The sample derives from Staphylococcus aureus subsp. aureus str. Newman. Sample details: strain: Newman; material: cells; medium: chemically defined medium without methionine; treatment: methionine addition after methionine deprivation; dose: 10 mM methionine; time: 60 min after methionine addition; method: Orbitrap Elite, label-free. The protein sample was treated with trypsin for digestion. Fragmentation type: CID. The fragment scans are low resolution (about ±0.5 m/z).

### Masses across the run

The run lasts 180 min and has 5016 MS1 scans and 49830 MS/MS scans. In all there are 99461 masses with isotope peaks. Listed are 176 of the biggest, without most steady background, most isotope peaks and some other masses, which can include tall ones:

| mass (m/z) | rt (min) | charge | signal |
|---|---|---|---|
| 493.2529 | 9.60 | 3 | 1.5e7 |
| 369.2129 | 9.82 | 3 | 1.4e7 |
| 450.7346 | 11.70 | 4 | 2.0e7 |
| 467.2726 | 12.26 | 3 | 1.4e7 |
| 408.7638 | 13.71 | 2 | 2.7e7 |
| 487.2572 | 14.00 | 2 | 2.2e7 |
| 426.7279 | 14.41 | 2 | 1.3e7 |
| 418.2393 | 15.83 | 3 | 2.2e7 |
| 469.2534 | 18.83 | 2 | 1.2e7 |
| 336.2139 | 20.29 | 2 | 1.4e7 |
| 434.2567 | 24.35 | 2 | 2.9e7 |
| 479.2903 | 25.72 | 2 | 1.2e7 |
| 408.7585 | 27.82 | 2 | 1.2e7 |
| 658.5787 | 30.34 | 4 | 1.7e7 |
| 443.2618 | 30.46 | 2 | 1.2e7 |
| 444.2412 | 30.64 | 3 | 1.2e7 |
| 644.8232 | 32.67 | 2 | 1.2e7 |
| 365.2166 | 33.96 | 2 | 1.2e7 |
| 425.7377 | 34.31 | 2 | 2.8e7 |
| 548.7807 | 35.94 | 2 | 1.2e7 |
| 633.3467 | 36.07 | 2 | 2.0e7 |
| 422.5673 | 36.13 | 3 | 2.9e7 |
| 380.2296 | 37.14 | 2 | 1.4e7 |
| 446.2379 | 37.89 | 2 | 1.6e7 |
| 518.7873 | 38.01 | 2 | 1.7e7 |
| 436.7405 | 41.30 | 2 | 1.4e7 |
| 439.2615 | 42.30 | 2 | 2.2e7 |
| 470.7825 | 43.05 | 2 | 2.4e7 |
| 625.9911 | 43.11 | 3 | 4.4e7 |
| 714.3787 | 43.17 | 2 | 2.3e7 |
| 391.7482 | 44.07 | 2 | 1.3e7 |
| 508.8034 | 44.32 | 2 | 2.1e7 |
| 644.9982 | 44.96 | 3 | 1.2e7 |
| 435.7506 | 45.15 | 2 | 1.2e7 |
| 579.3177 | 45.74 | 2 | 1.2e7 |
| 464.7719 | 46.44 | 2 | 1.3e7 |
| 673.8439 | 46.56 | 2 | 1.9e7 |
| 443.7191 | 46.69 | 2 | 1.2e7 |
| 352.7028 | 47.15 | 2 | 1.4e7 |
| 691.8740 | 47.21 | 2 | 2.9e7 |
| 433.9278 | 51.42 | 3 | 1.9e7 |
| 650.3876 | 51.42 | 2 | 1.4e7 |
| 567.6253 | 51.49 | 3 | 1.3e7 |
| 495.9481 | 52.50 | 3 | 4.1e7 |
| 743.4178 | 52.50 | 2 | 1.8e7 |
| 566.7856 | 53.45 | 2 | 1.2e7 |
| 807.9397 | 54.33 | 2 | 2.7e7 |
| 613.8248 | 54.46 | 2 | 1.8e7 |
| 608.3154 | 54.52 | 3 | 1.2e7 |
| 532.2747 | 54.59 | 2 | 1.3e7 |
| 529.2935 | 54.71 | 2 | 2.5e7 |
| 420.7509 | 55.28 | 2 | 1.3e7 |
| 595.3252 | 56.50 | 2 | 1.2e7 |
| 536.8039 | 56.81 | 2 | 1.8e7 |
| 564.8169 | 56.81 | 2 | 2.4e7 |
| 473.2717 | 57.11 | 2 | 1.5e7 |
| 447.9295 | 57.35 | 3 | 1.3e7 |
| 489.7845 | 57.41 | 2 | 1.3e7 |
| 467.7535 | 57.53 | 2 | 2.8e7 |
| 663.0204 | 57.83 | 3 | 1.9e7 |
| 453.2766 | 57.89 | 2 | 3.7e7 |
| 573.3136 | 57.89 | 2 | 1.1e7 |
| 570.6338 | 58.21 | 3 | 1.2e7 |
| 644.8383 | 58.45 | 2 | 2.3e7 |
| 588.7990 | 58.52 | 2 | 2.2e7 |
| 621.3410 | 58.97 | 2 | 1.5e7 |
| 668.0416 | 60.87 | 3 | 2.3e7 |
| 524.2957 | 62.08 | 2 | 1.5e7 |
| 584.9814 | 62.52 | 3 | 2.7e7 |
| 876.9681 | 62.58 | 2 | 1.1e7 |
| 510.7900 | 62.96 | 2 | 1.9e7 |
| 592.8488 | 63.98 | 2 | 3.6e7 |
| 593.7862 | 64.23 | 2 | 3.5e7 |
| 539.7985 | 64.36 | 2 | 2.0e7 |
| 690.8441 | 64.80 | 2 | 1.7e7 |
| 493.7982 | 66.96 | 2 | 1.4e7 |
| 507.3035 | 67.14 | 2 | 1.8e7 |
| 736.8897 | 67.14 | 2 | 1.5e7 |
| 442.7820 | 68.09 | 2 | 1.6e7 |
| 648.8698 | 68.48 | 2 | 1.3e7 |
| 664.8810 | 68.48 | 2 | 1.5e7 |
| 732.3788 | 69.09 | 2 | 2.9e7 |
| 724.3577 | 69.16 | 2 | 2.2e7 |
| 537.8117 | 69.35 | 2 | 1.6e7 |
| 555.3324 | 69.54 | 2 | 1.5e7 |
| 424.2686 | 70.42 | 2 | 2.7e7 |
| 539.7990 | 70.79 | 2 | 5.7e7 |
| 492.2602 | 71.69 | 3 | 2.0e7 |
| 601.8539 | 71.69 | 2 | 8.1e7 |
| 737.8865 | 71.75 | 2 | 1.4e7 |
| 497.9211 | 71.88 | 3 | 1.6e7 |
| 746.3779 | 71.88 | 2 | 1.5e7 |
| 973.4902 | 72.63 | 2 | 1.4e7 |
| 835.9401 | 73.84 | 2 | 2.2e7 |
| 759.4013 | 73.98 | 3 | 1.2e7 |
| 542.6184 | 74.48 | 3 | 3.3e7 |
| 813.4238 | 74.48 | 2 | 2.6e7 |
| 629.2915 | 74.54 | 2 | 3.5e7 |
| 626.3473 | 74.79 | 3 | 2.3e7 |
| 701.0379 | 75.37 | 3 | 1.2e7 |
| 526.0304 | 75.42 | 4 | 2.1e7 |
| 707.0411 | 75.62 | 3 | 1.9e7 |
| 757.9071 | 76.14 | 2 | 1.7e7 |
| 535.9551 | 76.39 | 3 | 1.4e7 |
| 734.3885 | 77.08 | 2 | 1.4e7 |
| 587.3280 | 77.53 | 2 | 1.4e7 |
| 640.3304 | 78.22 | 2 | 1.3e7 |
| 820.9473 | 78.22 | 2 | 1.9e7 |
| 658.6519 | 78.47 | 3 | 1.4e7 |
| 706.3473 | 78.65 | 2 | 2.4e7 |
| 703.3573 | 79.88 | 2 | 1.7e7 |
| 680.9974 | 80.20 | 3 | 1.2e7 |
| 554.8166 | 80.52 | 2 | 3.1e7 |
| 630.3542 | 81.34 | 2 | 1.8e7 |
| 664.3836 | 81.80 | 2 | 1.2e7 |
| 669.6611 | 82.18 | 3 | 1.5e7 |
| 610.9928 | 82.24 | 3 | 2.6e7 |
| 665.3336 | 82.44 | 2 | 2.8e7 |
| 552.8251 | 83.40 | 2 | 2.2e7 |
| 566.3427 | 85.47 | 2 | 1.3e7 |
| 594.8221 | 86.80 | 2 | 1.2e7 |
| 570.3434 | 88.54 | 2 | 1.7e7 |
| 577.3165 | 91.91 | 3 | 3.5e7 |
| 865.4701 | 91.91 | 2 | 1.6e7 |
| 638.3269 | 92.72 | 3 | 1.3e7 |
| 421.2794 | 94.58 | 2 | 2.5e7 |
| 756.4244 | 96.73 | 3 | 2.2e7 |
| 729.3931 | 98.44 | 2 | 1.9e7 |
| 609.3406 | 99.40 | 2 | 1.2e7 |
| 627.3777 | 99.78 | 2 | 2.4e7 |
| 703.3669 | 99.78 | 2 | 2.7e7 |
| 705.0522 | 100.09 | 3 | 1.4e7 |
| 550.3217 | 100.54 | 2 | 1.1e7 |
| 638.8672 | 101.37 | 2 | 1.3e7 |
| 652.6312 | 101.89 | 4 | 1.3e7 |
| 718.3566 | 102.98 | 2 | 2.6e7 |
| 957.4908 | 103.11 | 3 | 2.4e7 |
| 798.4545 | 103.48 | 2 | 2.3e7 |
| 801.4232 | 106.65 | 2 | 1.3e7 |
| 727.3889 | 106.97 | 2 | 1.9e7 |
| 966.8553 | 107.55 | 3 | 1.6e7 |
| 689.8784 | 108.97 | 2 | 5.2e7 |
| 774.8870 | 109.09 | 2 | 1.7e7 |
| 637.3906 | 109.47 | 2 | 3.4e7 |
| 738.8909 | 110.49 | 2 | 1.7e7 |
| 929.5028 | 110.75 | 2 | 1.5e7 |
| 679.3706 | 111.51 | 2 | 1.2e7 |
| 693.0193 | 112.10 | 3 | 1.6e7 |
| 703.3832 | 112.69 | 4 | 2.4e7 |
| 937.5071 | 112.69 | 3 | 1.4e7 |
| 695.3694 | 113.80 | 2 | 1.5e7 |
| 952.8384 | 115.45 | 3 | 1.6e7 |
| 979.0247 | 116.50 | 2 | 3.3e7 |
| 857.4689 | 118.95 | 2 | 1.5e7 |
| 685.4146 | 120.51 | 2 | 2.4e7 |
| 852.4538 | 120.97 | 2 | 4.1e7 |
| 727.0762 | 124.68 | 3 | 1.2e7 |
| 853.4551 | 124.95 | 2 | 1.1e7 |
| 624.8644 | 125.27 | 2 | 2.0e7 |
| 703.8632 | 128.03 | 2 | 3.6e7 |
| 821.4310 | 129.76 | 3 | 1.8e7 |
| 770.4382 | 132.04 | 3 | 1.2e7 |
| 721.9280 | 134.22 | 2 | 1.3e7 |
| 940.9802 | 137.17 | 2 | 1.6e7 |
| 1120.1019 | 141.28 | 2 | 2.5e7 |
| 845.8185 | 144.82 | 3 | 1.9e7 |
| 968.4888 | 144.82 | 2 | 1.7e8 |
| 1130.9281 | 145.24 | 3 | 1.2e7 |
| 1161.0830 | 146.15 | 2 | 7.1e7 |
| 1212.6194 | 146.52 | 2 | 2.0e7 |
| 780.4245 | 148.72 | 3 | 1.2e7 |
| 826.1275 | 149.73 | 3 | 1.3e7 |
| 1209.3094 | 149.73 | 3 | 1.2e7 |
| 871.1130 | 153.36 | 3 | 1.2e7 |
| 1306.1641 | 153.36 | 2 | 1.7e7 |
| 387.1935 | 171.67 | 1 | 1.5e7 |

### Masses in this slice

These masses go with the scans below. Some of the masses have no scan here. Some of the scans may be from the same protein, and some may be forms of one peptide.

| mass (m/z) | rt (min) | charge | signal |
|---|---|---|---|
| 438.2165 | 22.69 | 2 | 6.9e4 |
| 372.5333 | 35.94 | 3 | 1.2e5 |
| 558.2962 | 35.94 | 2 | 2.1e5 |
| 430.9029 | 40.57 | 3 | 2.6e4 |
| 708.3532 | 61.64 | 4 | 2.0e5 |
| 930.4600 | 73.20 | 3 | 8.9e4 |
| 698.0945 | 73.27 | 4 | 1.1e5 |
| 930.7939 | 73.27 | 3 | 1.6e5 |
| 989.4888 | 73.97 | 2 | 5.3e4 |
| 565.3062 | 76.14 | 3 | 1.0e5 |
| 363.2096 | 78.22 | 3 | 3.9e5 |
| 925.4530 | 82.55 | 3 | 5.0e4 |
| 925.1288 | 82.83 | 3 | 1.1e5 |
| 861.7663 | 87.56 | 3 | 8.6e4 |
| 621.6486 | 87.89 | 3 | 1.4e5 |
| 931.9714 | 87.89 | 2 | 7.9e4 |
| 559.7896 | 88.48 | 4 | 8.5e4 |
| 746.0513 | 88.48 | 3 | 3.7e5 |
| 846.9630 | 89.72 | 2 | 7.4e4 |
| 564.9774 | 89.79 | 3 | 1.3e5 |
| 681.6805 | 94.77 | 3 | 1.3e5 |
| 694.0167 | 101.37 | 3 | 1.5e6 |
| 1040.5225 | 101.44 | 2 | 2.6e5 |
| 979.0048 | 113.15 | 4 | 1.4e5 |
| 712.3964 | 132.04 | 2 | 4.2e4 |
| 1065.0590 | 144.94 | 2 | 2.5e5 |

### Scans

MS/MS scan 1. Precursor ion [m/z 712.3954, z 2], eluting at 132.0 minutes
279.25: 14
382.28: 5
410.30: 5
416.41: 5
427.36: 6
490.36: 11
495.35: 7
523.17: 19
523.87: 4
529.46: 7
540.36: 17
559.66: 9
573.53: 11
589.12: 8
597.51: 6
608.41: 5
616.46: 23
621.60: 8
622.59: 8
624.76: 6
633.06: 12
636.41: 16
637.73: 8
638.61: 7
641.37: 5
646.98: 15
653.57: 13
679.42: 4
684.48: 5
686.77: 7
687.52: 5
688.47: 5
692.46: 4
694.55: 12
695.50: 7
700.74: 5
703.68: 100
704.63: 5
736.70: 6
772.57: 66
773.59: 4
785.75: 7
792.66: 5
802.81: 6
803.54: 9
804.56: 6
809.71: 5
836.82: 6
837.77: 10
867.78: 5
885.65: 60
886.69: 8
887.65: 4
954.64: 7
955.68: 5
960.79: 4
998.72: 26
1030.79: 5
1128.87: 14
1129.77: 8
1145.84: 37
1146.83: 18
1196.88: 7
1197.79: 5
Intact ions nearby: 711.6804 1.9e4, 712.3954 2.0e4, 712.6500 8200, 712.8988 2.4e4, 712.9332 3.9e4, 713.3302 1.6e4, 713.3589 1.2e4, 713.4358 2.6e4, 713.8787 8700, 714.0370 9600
Interpretation: QVLESFVKDVFL
Reliability: 0.99
Source protein: LysR family regulatory protein (NWMN_0035, A0A0H3KD85)
What each peak is:
  703.68 precursor-H2O^2
  1145.84 b10
  1146.83 b10 M+1
  540.36 b5-NH3
  646.98 b11^2
  1128.87 b10-NH3
  279.25 y2
  573.53 b10^2
  803.54 b7
  621.60 y5
  1129.77 b10-NH3 M+1
  954.64 y8
  1196.88 y10
  529.46 a5
  804.56 b7 M+1
  687.52 b6-NH3
  1197.79 y10 M+1
  955.68 y8 M+1
  867.78 y7

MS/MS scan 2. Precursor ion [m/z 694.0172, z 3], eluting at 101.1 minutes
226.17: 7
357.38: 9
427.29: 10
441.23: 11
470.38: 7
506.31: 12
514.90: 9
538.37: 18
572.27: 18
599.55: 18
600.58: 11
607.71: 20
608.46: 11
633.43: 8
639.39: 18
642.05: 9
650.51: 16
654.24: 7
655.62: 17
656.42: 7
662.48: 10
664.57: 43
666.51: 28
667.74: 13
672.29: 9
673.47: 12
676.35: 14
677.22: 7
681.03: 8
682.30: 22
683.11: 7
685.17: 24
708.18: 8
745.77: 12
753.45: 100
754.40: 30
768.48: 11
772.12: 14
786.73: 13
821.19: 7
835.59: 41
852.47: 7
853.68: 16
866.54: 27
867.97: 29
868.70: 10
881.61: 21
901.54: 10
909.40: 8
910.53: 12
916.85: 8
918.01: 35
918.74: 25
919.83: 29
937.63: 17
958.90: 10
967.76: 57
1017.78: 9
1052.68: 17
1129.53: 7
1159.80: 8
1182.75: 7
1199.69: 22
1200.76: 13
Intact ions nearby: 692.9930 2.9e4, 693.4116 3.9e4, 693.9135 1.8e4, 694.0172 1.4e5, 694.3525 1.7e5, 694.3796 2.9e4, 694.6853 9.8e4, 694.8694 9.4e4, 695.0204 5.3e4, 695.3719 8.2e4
Interpretation: NKPEGQNIFDALSQYEVK
Reliability: 0.99
Source protein: MutT/nudix family protein (NWMN_1571, A0A0H3KGZ4)
What each peak is:
  753.45 y6
  967.76 b17^2
  664.57 b12^2
  918.01 b16^2
  754.40 y6 M+1
  919.83 y16^2
  666.51 y5
  866.54 y7
  1199.69 y10
  881.61 b8
  538.37 y4
  572.27 b10^2
  937.63 y8
  655.62 b12-H2O^2
  1052.68 y9
  853.68 b15^2
  772.12 b14^2
  1200.76 y10 M+1
  768.48 b7
  514.90 b9^2
  708.18 b13^2
  1182.75 y10-NH3

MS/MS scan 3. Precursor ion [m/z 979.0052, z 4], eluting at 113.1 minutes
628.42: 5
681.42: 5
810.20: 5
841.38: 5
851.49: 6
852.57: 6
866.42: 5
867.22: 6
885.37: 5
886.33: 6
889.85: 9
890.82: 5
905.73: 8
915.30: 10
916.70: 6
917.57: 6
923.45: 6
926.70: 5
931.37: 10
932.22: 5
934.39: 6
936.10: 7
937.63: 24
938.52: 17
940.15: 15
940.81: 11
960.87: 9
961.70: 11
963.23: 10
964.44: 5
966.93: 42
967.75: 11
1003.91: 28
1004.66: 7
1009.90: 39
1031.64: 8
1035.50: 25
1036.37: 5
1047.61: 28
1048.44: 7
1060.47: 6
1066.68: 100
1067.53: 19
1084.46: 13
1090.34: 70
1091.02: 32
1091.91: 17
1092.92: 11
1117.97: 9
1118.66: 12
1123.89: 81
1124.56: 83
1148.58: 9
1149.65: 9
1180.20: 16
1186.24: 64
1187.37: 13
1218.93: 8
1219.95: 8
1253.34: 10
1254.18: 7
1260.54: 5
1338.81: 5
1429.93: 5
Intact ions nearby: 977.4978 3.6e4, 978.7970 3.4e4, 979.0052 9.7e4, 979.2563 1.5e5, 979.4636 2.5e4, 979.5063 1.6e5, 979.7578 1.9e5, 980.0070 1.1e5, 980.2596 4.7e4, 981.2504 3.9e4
Interpretation: GVTTWTAGLESPGHSHLLGSGPVEIGELVDEGKENVIK
Reliability: 0.99
Source protein: 2-dehydropantoate 2-reductase (apbA, A0A0H3KAD7)
What each peak is:
  1066.68 y31^3
  1123.89 y33^3
  1090.34 y32^3
  1186.24 b24^2
  966.93 y28^3
  1009.90 y29^3
  1047.61 y30^3
  1035.50 y20^2
  937.63 y27^3
  961.70 b29^3
  963.23 y18^2
  1253.34 y36^3
  1148.58 y22^2
  1218.93 b36^3
  1031.64 y9
  916.70 y8
  866.42 b17^2
  1429.93 y13

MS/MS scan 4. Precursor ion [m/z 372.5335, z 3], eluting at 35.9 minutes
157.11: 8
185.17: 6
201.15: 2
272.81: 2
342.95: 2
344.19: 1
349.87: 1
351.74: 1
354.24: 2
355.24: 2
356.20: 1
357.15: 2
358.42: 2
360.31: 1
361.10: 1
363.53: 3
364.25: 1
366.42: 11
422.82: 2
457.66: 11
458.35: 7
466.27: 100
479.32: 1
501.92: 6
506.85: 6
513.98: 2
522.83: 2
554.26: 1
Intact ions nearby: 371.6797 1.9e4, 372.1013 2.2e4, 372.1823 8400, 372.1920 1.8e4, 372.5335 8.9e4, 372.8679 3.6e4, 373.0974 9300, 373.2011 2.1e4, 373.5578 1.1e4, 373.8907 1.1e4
Interpretation: AISGGADFIHK
Reliability: 0.99
Source protein: Mannosyl-glycoprotein endo-beta-N-acetylglucosamidase (NWMN_1667, A0A0H3KH72)
What each peak is:
  466.27 y9^2
  457.66 y9-H2O^2 or y9-NH3^2
  157.11 a2
  185.17 b2
  513.98 y10-H2O^2

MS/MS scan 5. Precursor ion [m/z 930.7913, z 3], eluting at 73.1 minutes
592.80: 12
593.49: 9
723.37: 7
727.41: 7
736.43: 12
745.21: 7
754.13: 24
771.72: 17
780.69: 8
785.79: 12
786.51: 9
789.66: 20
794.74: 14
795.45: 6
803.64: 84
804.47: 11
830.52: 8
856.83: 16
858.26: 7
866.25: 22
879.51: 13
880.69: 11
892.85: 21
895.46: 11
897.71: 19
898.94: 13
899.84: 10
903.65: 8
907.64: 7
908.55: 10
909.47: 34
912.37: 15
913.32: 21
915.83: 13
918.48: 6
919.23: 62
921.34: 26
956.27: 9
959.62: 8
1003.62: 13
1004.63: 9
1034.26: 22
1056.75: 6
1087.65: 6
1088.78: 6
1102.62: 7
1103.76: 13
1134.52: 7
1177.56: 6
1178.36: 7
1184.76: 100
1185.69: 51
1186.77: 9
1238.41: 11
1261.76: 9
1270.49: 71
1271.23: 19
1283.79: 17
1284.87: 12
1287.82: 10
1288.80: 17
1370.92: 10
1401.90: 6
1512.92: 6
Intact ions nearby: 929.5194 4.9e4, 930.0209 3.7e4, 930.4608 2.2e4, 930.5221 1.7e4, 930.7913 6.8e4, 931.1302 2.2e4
Interpretation: LHGQSSIGVGGHM(+15.99)NDVPGAESINEVLR with an M+1 precursor
Reliability: 0.90
Lower-ranked matches: LHGQSSIGVGGH(+15.99)MNDVPGAESINEVLR with an M+1 precursor [0.05]
Source protein: MutT/nudix family protein (NWMN_1571, A0A0H3KGZ4)
What each peak is (top candidate):
  1184.76 y11
  803.64 b16^2
  1270.49 y25^2
  1185.69 y11 M+1
  754.13 b15^2
  1034.26 y20^2
  1283.79 y12
  879.51 b9
  785.79 y23^3
  1284.87 y12 M+1
  908.55 a10
  956.27 y18^2
  830.52 y7 or y15^2
  959.62 y8
  780.69 b8
  1102.62 a12
  723.37 b7
  1134.52 y22^2
  1177.56 y23^2
  1087.65 y10
  1512.92 y14

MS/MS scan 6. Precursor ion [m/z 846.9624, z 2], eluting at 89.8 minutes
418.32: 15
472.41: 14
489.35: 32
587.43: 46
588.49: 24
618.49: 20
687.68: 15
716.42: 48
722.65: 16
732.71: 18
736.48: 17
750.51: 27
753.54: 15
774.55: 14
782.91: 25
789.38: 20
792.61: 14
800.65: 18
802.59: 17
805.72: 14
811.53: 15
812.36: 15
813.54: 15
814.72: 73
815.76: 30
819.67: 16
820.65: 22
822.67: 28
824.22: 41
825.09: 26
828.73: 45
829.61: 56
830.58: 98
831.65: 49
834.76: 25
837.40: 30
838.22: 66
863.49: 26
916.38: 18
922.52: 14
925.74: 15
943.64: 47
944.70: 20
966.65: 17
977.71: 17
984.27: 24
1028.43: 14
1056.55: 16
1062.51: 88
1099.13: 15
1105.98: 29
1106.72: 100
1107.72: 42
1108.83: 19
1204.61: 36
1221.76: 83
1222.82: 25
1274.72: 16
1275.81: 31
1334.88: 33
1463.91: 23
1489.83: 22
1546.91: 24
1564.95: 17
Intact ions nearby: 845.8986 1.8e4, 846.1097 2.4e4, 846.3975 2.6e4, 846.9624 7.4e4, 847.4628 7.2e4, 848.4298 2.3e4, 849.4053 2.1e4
Interpretation: KTEIDYINGAVATLGK
Reliability: 0.99
Source protein: 2-dehydropantoate 2-reductase (apbA, A0A0H3KAD7)
What each peak is:
  1106.72 y11
  830.58 y9
  1221.76 y12
  838.22 precursor-H2O^2
  831.65 y9 M+1
  716.42 y8
  943.64 y10
  587.43 b5
  1107.72 y11 M+1
  1204.61 b11
  1334.88 y13
  489.35 y5
  1275.81 b12
  750.51 b6
  863.49 b7
  1222.82 y12 M+1
  588.49 y6
  1546.91 b15
  1463.91 y14
  1489.83 b14
  944.70 y10 M+1
  732.71 y14^2
  977.71 b8
  1564.95 y15
  418.32 y4
  472.41 b4

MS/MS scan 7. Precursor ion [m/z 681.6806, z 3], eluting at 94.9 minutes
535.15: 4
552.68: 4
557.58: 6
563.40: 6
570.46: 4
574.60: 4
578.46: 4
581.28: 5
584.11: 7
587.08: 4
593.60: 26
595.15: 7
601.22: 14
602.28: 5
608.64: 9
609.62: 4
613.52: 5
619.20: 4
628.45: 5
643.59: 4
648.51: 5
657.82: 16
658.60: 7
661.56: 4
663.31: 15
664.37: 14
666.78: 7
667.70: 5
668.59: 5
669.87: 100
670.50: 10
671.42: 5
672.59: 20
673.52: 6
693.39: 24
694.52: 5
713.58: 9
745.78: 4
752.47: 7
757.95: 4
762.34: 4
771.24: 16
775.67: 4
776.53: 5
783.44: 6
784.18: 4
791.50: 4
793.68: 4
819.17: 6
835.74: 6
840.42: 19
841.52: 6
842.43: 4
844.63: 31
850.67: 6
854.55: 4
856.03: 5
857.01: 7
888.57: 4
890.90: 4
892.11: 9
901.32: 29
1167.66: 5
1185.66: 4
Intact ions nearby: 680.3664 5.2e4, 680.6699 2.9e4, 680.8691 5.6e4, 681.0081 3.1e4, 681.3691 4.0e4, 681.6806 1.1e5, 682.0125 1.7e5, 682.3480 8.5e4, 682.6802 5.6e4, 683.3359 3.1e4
Interpretation: EIIFNNEKNTFN(+0.98)GFLNK
Reliability: 0.95
Source protein: MutT/nudix family protein (NWMN_1571, A0A0H3KGZ4)
What each peak is:
  844.63 y14^2
  901.32 y15^2
  593.60 b10-H2O^2
  693.39 y6
  840.42 y7
  771.24 y13^2
  601.22 y15^3
  892.11 b15^2 or y15-H2O^2
  841.52 y7 M+1
  694.52 y6 M+1
  578.46 y5

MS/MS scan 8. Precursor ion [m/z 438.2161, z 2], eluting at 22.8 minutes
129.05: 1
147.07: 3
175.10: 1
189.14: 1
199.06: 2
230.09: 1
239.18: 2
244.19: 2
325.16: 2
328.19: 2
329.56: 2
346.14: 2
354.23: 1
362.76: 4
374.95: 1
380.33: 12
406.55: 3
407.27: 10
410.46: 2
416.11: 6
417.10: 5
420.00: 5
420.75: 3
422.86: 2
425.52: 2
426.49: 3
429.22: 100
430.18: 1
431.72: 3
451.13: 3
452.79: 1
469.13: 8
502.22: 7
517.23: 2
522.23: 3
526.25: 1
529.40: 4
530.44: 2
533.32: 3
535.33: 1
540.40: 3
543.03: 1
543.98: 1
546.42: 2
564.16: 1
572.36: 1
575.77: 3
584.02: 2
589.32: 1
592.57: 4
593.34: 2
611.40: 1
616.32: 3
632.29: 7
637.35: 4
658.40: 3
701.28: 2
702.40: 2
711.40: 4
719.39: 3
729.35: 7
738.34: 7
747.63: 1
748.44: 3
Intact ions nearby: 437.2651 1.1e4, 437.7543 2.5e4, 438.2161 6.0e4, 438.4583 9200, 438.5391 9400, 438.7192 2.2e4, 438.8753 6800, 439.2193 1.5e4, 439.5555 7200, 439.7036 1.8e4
Interpretation: HTDDFLK
Reliability: 0.99
Source protein: Mannosyl-glycoprotein endo-beta-N-acetylglucosamidase (NWMN_1667, A0A0H3KH72)
What each peak is:
  429.22 precursor-H2O^2
  407.27 y3
  469.13 b4
  729.35 b6
  738.34 y6
  637.35 y5
  451.13 b4-H2O
  147.07 y1
  522.23 y4
  616.32 b5

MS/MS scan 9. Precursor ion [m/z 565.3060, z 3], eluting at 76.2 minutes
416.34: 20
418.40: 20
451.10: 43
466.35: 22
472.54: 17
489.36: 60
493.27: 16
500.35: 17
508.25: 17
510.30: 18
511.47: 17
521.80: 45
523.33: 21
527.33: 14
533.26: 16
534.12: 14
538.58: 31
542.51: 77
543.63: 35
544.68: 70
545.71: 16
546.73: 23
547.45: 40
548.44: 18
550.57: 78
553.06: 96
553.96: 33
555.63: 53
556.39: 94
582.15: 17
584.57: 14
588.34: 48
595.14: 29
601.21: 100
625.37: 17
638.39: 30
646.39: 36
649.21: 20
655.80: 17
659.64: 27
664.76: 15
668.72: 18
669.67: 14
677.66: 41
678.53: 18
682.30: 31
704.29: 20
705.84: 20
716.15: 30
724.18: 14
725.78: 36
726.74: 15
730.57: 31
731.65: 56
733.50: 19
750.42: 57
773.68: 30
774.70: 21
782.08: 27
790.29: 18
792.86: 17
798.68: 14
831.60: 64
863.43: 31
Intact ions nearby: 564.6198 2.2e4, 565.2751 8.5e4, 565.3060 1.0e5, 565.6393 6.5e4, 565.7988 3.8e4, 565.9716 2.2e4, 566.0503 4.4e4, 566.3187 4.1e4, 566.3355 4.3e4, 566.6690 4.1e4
Relative to scan 6, this peptide measures about 0.99 Da heavier. The peaks in common include scan 6's b6, b7, y4, y5 and y6.
Interpretation: KTEIDYIN(+0.98)GAVATLGK
Reliability: 0.98
Source protein: 2-dehydropantoate 2-reductase (apbA, A0A0H3KAD7)
What each peak is:
  831.60 y9
  489.36 y5
  750.42 b6
  588.34 y6
  863.43 b7
  659.64 y7 or y13-H2O^2
  418.40 y4
  416.34 y9^2
  668.72 y13^2

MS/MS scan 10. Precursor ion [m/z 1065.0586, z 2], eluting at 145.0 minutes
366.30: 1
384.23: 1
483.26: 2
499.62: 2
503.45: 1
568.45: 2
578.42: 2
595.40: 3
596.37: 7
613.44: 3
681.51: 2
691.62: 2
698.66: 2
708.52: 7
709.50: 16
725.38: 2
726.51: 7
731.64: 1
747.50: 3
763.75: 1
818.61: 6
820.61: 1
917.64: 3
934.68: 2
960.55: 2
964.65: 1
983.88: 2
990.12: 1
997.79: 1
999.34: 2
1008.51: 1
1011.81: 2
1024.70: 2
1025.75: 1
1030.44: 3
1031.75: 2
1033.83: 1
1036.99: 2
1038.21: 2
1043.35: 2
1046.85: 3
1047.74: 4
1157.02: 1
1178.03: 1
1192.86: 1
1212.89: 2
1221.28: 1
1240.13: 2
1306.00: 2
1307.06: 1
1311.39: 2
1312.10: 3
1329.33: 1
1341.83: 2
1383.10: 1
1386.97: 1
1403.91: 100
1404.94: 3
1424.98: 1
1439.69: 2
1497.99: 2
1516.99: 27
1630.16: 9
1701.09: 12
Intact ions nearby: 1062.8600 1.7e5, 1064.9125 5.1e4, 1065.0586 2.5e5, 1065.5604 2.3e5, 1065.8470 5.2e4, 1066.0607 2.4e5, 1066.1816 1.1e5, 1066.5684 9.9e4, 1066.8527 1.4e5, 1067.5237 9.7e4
Interpretation: NSGGIALLPEFIVADELENK
Reliability: 0.99
Source protein: LysR family regulatory protein (NWMN_0035, A0A0H3KD85)
What each peak is:
  1403.91 y12
  1516.99 y13
  709.50 b8-NH3
  1701.09 y15
  1630.16 y14
  596.37 b7-NH3
  726.51 b8
  708.52 b8-H2O
  818.61 y7
  1312.10 b13
  1404.94 y12 M+1
  917.64 y8
  595.40 b7-H2O
  613.44 b7
  747.50 y6
  1497.99 b15
  698.66 a8
  999.34 y19-H2O^2
  503.45 y4

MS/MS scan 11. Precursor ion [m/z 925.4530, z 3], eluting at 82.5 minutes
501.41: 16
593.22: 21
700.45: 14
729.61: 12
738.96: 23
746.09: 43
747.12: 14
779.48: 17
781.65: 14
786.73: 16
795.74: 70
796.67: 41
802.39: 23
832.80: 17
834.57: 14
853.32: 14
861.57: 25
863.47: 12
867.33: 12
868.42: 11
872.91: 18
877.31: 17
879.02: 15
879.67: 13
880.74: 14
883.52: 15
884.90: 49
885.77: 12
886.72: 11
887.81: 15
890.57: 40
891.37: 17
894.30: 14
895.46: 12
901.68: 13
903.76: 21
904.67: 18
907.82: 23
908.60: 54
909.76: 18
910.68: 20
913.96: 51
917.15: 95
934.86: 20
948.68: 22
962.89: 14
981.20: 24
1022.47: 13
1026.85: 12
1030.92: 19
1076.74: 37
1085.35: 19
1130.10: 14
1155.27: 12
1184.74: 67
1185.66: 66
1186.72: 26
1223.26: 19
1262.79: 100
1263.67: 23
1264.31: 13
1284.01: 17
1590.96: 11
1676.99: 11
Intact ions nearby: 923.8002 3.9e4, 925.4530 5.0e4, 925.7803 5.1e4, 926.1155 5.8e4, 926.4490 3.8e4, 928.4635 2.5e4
Interpretation: LHGQSSIGVGGHMN(+0.98)DVPGAESINEVLR
Reliability: 0.50
Lower-ranked matches: LHGQSSIGVGGHMNDVPGAESIN(+0.98)EVLR [0.10]
Source protein: MutT/nudix family protein (NWMN_1571, A0A0H3KGZ4), if the peptide is right
What each peak is (top candidate):
  1262.79 y25^2
  795.74 b16^2
  1184.74 y11
  908.60 b19^2
  746.09 b15^2
  948.68 y18^2
  593.22 b6-NH3 or y11^2
  872.91 b18^2
  1130.10 b23^2
  1026.85 y20^2

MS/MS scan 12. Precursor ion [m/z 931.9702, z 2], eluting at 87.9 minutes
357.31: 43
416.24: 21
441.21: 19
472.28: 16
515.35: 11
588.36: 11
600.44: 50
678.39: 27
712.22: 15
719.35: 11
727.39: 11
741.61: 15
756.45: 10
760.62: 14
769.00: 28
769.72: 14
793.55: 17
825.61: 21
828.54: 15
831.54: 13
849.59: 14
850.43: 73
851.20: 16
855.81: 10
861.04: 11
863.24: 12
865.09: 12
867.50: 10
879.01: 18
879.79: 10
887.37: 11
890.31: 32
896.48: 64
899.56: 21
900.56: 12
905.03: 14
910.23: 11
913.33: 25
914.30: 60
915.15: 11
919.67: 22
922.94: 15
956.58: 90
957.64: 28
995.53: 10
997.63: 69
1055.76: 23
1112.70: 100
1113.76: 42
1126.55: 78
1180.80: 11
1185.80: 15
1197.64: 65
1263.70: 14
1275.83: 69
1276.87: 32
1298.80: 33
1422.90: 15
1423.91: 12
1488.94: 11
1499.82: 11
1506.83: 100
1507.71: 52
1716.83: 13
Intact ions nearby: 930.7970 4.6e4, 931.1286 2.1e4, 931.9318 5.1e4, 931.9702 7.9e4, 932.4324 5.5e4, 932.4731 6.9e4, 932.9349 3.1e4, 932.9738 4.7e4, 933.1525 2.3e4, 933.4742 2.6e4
Interpretation: YYNFYGVGALDKDPIK
Reliability: 0.99
Source protein: Mannosyl-glycoprotein endo-beta-N-acetylglucosamidase (NWMN_1667, A0A0H3KH72)
What each peak is:
  1506.83 b13
  1112.70 y11
  956.58 y9
  850.43 y15^2
  1275.83 y12
  1507.71 b13 M+1
  600.44 y5
  357.31 y3
  1113.76 y11 M+1
  1276.87 y12 M+1
  957.64 y9 M+1
  769.00 y14^2
  1055.76 y10
  899.56 y8
  441.21 b3
  472.28 y4
  712.22 y13^2
  922.94 precursor-H2O^2
  828.54 y7
  1422.90 y13
  1263.70 b11
  1716.83 b15
  1423.91 y13 M+1
  900.56 y8 M+1
  588.36 b4

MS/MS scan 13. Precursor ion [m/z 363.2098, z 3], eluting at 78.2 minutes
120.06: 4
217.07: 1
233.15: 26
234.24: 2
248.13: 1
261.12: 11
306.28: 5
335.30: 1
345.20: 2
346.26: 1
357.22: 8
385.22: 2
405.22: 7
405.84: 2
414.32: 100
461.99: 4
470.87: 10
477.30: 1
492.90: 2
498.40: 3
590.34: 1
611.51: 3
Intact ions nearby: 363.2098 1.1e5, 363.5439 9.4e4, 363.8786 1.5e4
Interpretation: FITDLIHTK
Reliability: 0.99
Source protein: 2-dehydropantoate 2-reductase (apbA, A0A0H3KAD7)
What each peak is:
  414.32 y7^2
  233.15 a2
  261.12 b2
  470.87 y8^2
  357.22 precursor-H2O^3
  405.22 y7-H2O^2
  306.28 y5^2
  461.99 y8-H2O^2
  611.51 y5
  498.40 y4
  385.22 y3
  477.30 b4
  248.13 y2
  590.34 b5

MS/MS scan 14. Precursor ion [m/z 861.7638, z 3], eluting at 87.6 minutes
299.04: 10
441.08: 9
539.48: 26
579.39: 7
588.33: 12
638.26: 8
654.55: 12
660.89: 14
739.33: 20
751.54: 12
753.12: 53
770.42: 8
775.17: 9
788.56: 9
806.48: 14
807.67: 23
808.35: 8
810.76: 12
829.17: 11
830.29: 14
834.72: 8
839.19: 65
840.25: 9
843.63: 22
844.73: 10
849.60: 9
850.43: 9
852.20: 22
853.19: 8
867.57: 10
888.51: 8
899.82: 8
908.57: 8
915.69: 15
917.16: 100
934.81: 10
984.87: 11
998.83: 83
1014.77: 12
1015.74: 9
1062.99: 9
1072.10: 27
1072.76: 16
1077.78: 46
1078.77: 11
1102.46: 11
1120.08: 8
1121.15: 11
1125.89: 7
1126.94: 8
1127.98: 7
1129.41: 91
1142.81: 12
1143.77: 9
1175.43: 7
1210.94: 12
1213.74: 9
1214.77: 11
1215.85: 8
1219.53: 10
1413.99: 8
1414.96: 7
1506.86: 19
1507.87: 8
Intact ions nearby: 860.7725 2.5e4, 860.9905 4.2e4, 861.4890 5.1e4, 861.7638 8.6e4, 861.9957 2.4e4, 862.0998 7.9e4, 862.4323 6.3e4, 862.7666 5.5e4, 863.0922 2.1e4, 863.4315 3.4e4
Relative to scan 12, this peptide measures about 720.34 Da heavier. The peaks in common include that scan's b4 and b13. Shifted by that mass, divided by the ion's charge: that scan's y3 to 1077.78 (y10 here), y13^2 to 1072.10 (y20^2 here), y14^2 to 1129.41 (y21^2 here), y15^2 to 1210.94 (y22^2 here).
Interpretation: YYNFYGVGALDKDPIKTGAEYAK
Reliability: 0.99
Source protein: Mannosyl-glycoprotein endo-beta-N-acetylglucosamidase (NWMN_1667, A0A0H3KH72)
What each peak is:
  917.16 y18^2
  1129.41 y21^2
  998.83 y19^2
  839.19 y16^2
  753.12 y21^3
  1077.78 y10
  1072.10 y20^2
  539.48 y10^2
  739.33 y7
  1506.86 b13
  751.54 b5
  588.33 b4
  810.76 y15^2
  1210.94 y22^2
  1078.77 y10 M+1
  1102.46 b20^2
  867.57 y8
  1219.53 b22^2
  775.17 y14^2
  849.60 y8-H2O
  441.08 y12^3 or b3
  808.35 b6
  1507.87 b13 M+1
  888.51 y17^2
  638.26 y6

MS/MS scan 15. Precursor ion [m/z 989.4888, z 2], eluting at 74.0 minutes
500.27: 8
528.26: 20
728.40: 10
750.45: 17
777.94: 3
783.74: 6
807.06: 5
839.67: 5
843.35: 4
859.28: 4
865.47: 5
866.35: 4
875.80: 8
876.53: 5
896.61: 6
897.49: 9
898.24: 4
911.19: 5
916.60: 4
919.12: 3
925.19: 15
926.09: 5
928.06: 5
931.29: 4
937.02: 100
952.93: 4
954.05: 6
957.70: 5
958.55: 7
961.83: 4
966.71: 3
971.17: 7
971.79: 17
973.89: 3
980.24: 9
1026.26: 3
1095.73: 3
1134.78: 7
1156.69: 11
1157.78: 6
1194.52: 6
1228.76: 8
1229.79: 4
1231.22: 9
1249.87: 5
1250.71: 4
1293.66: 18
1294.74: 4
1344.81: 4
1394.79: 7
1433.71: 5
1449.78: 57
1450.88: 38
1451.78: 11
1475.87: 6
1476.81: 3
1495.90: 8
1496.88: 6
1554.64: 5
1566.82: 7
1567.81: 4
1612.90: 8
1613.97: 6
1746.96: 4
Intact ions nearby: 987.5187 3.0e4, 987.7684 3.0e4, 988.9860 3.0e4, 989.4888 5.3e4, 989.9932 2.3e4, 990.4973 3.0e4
Interpretation: VGAHYPSMYQDLIVNNR with an M+1 precursor
Reliability: 0.99
Source protein: 2-dehydropantoate 2-reductase (apbA, A0A0H3KAD7)
What each peak is:
  1449.78 y12
  1450.88 y12 M+1
  528.26 b5
  971.79 y8
  728.40 y6
  980.24 precursor-H2O^2
  875.80 y14^2
  1612.90 y13
  500.27 a5
  1475.87 b13
  1613.97 y13 M+1
  807.06 y13^2
  911.19 y15^2
  1344.81 b12-H2O
  1476.81 b13 M+1

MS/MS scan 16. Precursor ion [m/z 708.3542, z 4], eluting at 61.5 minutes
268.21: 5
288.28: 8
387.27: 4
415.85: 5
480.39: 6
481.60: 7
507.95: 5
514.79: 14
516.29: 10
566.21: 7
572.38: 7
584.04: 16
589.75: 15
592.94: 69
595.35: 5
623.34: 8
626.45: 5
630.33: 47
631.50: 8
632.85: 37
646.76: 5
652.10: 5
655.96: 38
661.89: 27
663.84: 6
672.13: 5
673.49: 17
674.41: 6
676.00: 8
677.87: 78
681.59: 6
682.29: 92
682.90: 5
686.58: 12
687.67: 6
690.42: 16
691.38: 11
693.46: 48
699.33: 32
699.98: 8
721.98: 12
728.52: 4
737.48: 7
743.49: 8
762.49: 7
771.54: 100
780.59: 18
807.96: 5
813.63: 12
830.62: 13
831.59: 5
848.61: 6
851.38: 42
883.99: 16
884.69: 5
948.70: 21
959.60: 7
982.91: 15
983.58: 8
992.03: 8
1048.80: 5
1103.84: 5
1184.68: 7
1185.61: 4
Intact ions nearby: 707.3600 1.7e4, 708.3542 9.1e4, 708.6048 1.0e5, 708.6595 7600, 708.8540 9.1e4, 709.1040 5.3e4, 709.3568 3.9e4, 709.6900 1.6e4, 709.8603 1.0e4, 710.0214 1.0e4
Interpretation: (+57.02)-LHGQSSIGVGGHMNDVPGAESINEVLR
Reliability: 0.25
Source protein: MutT/nudix family protein (NWMN_1571, A0A0H3KGZ4), if the peptide is right
What each peak is:
  592.94 y11^2
  630.33 y5
  780.59 b7
  830.62 y7
  813.63 y7-NH3 or y15-H2O^2
  516.29 y4
  992.03 b20-H2O^2
  699.98 y13^2
  631.50 y5 M+1
  743.49 y6
  288.28 y2
  762.49 b7-H2O
  1184.68 y11
  959.60 y8
  480.39 y8^2
  831.59 y7 M+1
  415.85 y7^2
  1185.61 y11 M+1
  387.27 y3

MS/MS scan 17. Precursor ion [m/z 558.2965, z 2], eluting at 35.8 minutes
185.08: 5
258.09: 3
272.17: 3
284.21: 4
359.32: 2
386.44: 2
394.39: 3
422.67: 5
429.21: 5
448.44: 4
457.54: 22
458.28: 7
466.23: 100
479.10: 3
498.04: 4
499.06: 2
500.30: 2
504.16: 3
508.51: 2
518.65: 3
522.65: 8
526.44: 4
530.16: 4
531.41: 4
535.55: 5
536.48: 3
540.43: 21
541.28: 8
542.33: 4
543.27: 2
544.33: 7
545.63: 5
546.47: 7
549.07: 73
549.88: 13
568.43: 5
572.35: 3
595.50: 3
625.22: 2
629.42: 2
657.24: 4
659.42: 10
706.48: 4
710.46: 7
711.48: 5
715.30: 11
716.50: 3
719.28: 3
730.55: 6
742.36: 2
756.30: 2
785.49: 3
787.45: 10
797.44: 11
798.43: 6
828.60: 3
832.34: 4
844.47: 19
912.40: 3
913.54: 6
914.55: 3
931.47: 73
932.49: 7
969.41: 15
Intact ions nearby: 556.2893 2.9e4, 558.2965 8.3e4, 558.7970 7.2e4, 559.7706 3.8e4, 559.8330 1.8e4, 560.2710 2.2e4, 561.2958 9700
Interpretation: AISGGADFIHK
Reliability: 0.99
Source protein: Mannosyl-glycoprotein endo-beta-N-acetylglucosamidase (NWMN_1667, A0A0H3KH72)
What each peak is:
  466.23 y9^2
  549.07 precursor-H2O^2
  931.47 y9
  457.54 y9-H2O^2
  844.47 y8
  969.41 b10
  787.45 y7
  659.42 y5
  522.65 y10^2
  932.49 y9 M+1
  544.33 y4
  913.54 y9-H2O
  185.08 b2
  526.44 y4-H2O
  284.21 y2
  572.35 b7
  272.17 b3
  719.28 b8

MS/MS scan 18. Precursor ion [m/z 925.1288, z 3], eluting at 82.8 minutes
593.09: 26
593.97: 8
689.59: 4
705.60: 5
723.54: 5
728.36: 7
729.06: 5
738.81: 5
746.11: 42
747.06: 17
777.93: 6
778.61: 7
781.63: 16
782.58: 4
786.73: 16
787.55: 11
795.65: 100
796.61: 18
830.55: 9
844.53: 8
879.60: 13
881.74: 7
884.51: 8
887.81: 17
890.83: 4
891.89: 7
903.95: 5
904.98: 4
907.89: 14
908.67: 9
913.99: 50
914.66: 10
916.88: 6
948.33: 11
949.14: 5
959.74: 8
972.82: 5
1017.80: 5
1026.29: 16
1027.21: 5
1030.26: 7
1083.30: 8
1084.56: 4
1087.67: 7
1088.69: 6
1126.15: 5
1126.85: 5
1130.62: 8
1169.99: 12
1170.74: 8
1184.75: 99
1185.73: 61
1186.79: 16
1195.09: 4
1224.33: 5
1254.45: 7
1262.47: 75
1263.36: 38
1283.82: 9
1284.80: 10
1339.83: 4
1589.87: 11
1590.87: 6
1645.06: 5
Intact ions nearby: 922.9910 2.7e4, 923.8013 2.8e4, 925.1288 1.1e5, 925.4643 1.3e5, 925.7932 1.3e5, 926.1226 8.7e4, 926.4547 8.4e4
Interpretation: LHGQSSIGVGGHMNDVPGAESINEVLR
Reliability: 0.99
Source protein: MutT/nudix family protein (NWMN_1571, A0A0H3KGZ4)
What each peak is:
  795.65 b16^2
  1184.75 y11
  1262.47 y25^2
  1185.73 y11 M+1
  746.11 b15^2
  593.09 y11^2
  887.81 y26^3
  786.73 b16-H2O^2
  1026.29 y20^2
  907.89 b19^2
  879.60 b9
  1169.99 y23^2
  948.33 y18^2
  1589.87 b16
  830.55 y7
  1283.82 y12
  1130.62 b12
  959.74 y8
  1087.67 y10
  1590.87 b16 M+1
  1088.69 y10 M+1
  972.82 b20^2
  1126.15 y22^2
  723.54 b7

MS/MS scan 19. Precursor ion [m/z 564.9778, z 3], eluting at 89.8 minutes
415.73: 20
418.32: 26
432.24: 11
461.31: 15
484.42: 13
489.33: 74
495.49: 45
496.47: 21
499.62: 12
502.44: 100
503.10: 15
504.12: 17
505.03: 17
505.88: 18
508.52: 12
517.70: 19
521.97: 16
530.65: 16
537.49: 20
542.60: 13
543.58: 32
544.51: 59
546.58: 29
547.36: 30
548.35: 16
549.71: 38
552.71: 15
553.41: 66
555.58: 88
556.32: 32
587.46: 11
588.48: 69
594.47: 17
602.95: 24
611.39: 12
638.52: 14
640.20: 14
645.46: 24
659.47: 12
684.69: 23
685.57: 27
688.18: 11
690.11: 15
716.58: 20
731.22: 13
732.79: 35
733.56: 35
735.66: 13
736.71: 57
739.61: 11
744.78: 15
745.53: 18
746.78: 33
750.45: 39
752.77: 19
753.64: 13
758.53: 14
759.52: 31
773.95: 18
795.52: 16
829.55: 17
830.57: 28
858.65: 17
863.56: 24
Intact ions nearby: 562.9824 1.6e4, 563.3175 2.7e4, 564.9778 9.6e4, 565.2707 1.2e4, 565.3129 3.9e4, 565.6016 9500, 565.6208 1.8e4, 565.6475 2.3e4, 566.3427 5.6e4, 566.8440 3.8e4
The same neutral mass as scan 6, at another charge and at about the same time. Recurring here: scan 6's b5, b6, b7, y4, y6, y8, y9 and y14^2.
Interpretation: KTEIDYINGAVATLGK
Reliability: 0.99
Source protein: 2-dehydropantoate 2-reductase (apbA, A0A0H3KAD7)
What each peak is:
  489.33 y5 or b8^2
  588.48 y6
  553.41 b10^2
  750.45 b6
  732.79 y14^2
  830.57 y9
  418.32 y4
  863.56 b7
  716.58 y8
  773.95 b15^2 or y15-H2O^2
  745.53 b14^2
  638.52 b12^2
  659.47 y7
  611.39 y12^2
  587.46 b5

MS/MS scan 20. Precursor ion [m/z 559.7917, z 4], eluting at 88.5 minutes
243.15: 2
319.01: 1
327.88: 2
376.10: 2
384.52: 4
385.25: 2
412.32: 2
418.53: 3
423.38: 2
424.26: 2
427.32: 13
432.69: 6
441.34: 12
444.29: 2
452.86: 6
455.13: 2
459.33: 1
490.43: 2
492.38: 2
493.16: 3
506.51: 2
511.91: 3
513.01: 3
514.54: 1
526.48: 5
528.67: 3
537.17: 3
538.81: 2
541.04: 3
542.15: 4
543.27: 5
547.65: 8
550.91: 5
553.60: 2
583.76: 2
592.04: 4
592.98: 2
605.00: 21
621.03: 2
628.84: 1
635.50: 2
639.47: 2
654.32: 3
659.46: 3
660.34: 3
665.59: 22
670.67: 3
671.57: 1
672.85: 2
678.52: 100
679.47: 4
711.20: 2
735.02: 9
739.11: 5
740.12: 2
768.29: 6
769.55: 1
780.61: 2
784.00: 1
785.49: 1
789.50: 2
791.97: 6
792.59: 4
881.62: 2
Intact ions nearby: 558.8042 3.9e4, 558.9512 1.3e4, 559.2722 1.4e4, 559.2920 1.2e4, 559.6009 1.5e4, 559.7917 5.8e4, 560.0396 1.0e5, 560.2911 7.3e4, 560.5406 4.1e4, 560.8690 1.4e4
Interpretation: NKPEGQNIFDALSQYEVKR
Reliability: 0.99
Source protein: MutT/nudix family protein (NWMN_1571, A0A0H3KGZ4)
What each peak is:
  678.52 y11^2
  665.59 y17^3
  605.00 y10^2
  441.34 b8^2 or a4
  735.02 y12^2
  791.97 y13^2
  768.29 b7
  654.32 b6
  881.62 b8
  243.15 b2

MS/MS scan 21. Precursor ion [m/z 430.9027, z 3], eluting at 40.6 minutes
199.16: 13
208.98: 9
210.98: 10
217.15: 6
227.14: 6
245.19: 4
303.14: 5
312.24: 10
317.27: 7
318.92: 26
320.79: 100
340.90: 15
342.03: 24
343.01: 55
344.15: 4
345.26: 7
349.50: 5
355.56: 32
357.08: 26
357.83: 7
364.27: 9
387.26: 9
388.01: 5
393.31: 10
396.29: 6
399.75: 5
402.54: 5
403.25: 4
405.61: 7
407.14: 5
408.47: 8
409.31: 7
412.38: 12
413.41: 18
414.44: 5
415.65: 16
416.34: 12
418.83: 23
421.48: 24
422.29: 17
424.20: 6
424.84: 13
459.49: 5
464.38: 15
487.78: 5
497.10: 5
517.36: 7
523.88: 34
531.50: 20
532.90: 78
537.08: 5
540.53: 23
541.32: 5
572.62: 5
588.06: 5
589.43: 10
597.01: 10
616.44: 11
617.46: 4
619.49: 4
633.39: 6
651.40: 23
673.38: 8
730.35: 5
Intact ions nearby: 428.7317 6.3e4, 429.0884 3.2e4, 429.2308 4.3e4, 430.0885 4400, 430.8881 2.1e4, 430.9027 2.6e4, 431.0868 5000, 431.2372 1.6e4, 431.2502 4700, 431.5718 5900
Interpretation: IIHTADWHLGK
Reliability: 0.99
Source protein: Nuclease SbcCD subunit D (sbcD, A6QGP7)
What each peak is:
  320.79 y5^2
  532.90 y9^2
  523.88 y9-H2O^2
  355.56 y9^3
  651.40 b6
  464.38 y8^2
  199.16 a2
  589.43 y10^2
  364.27 b3
  227.14 b2
  487.78 b8^2

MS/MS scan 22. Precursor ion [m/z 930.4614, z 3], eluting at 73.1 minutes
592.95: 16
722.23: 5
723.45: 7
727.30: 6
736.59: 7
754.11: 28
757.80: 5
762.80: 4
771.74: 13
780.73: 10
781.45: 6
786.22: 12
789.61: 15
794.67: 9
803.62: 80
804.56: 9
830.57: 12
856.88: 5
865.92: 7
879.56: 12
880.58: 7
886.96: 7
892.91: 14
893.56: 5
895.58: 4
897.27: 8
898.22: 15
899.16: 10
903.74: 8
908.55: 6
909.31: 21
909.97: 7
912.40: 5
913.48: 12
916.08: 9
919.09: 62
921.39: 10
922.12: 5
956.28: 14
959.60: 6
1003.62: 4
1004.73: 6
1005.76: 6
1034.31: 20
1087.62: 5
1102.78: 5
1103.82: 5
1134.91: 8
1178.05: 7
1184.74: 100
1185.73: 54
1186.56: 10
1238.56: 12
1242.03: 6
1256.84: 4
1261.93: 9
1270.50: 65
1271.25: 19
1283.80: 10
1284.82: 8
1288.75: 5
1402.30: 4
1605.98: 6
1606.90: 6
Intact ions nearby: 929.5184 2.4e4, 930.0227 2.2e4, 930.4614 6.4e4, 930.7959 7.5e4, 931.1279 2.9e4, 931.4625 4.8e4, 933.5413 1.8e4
Against scan 18, the neutral mass is about 16.00 Da heavier. Recurring here: that scan's b7, b9, y7, y8, y10, y11, y11^2 and y12. Shifted by that mass, divided by the ion's charge: scan 18's b15^2 to 754.11, b16 to 1605.98, b16^2 to 803.62, b19^2 to 916.08, y18^2 to 956.28.
Interpretation: LHGQSSIGVGGHM(+15.99)NDVPGAESINEVLR
Reliability: 0.99
Source protein: MutT/nudix family protein (NWMN_1571, A0A0H3KGZ4)
What each peak is:
  1184.74 y11
  803.62 b16^2
  1270.50 y25^2
  1185.73 y11 M+1
  754.11 b15^2
  1034.31 y20^2
  592.95 y11^2
  956.28 y18^2
  892.91 y26^3
  830.57 y7
  879.56 b9
  1283.80 y12
  794.67 b16-H2O^2
  916.08 b19^2
  1284.82 y12 M+1
  723.45 b7
  1606.90 b16 M+1
  959.60 y8
  908.55 a10
  1605.98 b16
  1087.62 y10

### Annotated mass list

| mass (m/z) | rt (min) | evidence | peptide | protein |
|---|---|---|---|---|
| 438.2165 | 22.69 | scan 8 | HTDDFLK | Mannosyl-glycoprotein endo-beta-N-acetylglucosamidase (A0A0H3KH72) |
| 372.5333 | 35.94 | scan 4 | AISGGADFIHK | Mannosyl-glycoprotein endo-beta-N-acetylglucosamidase (A0A0H3KH72) |
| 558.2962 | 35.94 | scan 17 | AISGGADFIHK | Mannosyl-glycoprotein endo-beta-N-acetylglucosamidase (A0A0H3KH72) |
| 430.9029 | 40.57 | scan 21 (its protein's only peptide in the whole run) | IIHTADWHLGK | sbcD (rests on one peptide) |
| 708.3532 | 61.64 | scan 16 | (+57.02)-LHGQSSIGVGGHMNDVPGAESINEVLR (only a guess) | MutT/nudix family protein (A0A0H3KGZ4), if the peptide is right |
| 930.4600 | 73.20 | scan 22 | LHGQSSIGVGGHM(+15.99)NDVPGAESINEVLR | MutT/nudix family protein (A0A0H3KGZ4) |
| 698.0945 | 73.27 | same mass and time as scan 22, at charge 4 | LHGQSSIGVGGHM(+15.99)NDVPGAESINEVLR | MutT/nudix family protein (A0A0H3KGZ4) |
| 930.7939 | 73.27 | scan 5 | LHGQSSIGVGGHM(+15.99)NDVPGAESINEVLR with an M+1 precursor (site uncertain) | MutT/nudix family protein (A0A0H3KGZ4) |
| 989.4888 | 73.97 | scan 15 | VGAHYPSMYQDLIVNNR with an M+1 precursor | apbA |
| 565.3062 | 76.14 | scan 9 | KTEIDYIN(+0.98)GAVATLGK | apbA |
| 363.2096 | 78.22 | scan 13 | FITDLIHTK | apbA |
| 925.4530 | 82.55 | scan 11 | LHGQSSIGVGGHMN(+0.98)DVPGAESINEVLR (uncertain) | MutT/nudix family protein (A0A0H3KGZ4), if the peptide is right |
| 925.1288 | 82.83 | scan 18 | LHGQSSIGVGGHMNDVPGAESINEVLR | MutT/nudix family protein (A0A0H3KGZ4) |
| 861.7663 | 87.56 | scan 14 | YYNFYGVGALDKDPIKTGAEYAK | Mannosyl-glycoprotein endo-beta-N-acetylglucosamidase (A0A0H3KH72) |
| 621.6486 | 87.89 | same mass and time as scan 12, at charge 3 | YYNFYGVGALDKDPIK | Mannosyl-glycoprotein endo-beta-N-acetylglucosamidase (A0A0H3KH72) |
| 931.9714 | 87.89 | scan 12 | YYNFYGVGALDKDPIK | Mannosyl-glycoprotein endo-beta-N-acetylglucosamidase (A0A0H3KH72) |
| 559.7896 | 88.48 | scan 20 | NKPEGQNIFDALSQYEVKR | MutT/nudix family protein (A0A0H3KGZ4) |
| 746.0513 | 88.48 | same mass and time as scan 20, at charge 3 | NKPEGQNIFDALSQYEVKR | MutT/nudix family protein (A0A0H3KGZ4) |
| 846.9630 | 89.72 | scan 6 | KTEIDYINGAVATLGK | apbA |
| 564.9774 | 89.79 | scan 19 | KTEIDYINGAVATLGK | apbA |
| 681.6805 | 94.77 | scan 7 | EIIFNNEKNTFN(+0.98)GFLNK | MutT/nudix family protein (A0A0H3KGZ4) |
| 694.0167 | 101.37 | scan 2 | NKPEGQNIFDALSQYEVK | MutT/nudix family protein (A0A0H3KGZ4) |
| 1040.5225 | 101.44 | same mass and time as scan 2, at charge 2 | NKPEGQNIFDALSQYEVK | MutT/nudix family protein (A0A0H3KGZ4) |
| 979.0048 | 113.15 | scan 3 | GVTTWTAGLESPGHSHLLGSGPVEIGELVDEGKENVIK | apbA |
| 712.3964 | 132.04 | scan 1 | QVLESFVKDVFL | LysR family regulatory protein (A0A0H3KD85) |
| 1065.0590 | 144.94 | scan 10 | NSGGIALLPEFIVADELENK | LysR family regulatory protein (A0A0H3KD85) |

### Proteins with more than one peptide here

- Scans 1 and 10: 2 peptides of LysR family regulatory protein (NWMN_0035, A0A0H3KD85). These scans cover residues 229-248 and 275-286 of its 286 residues.
- Scans 2, 5, 7, 18, 20 and 22: 4 peptides of MutT/nudix family protein (NWMN_1571, A0A0H3KGZ4). These scans cover residues 14-49 and 89-115 of its 202 residues. Scans 11 and 16 may belong here too.
- Scans 3, 6, 9, 13, 15 and 19: 4 peptides of 2-dehydropantoate 2-reductase (apbA, A0A0H3KAD7). These scans cover residues 125-162, 252-284 and 295-303 of its 311 residues.
- Scans 4, 8, 12, 14 and 17: 4 peptides of Mannosyl-glycoprotein endo-beta-N-acetylglucosamidase (NWMN_1667, A0A0H3KH72). These scans cover residues 130-136, 174-196 and 206-216 of its 284 residues.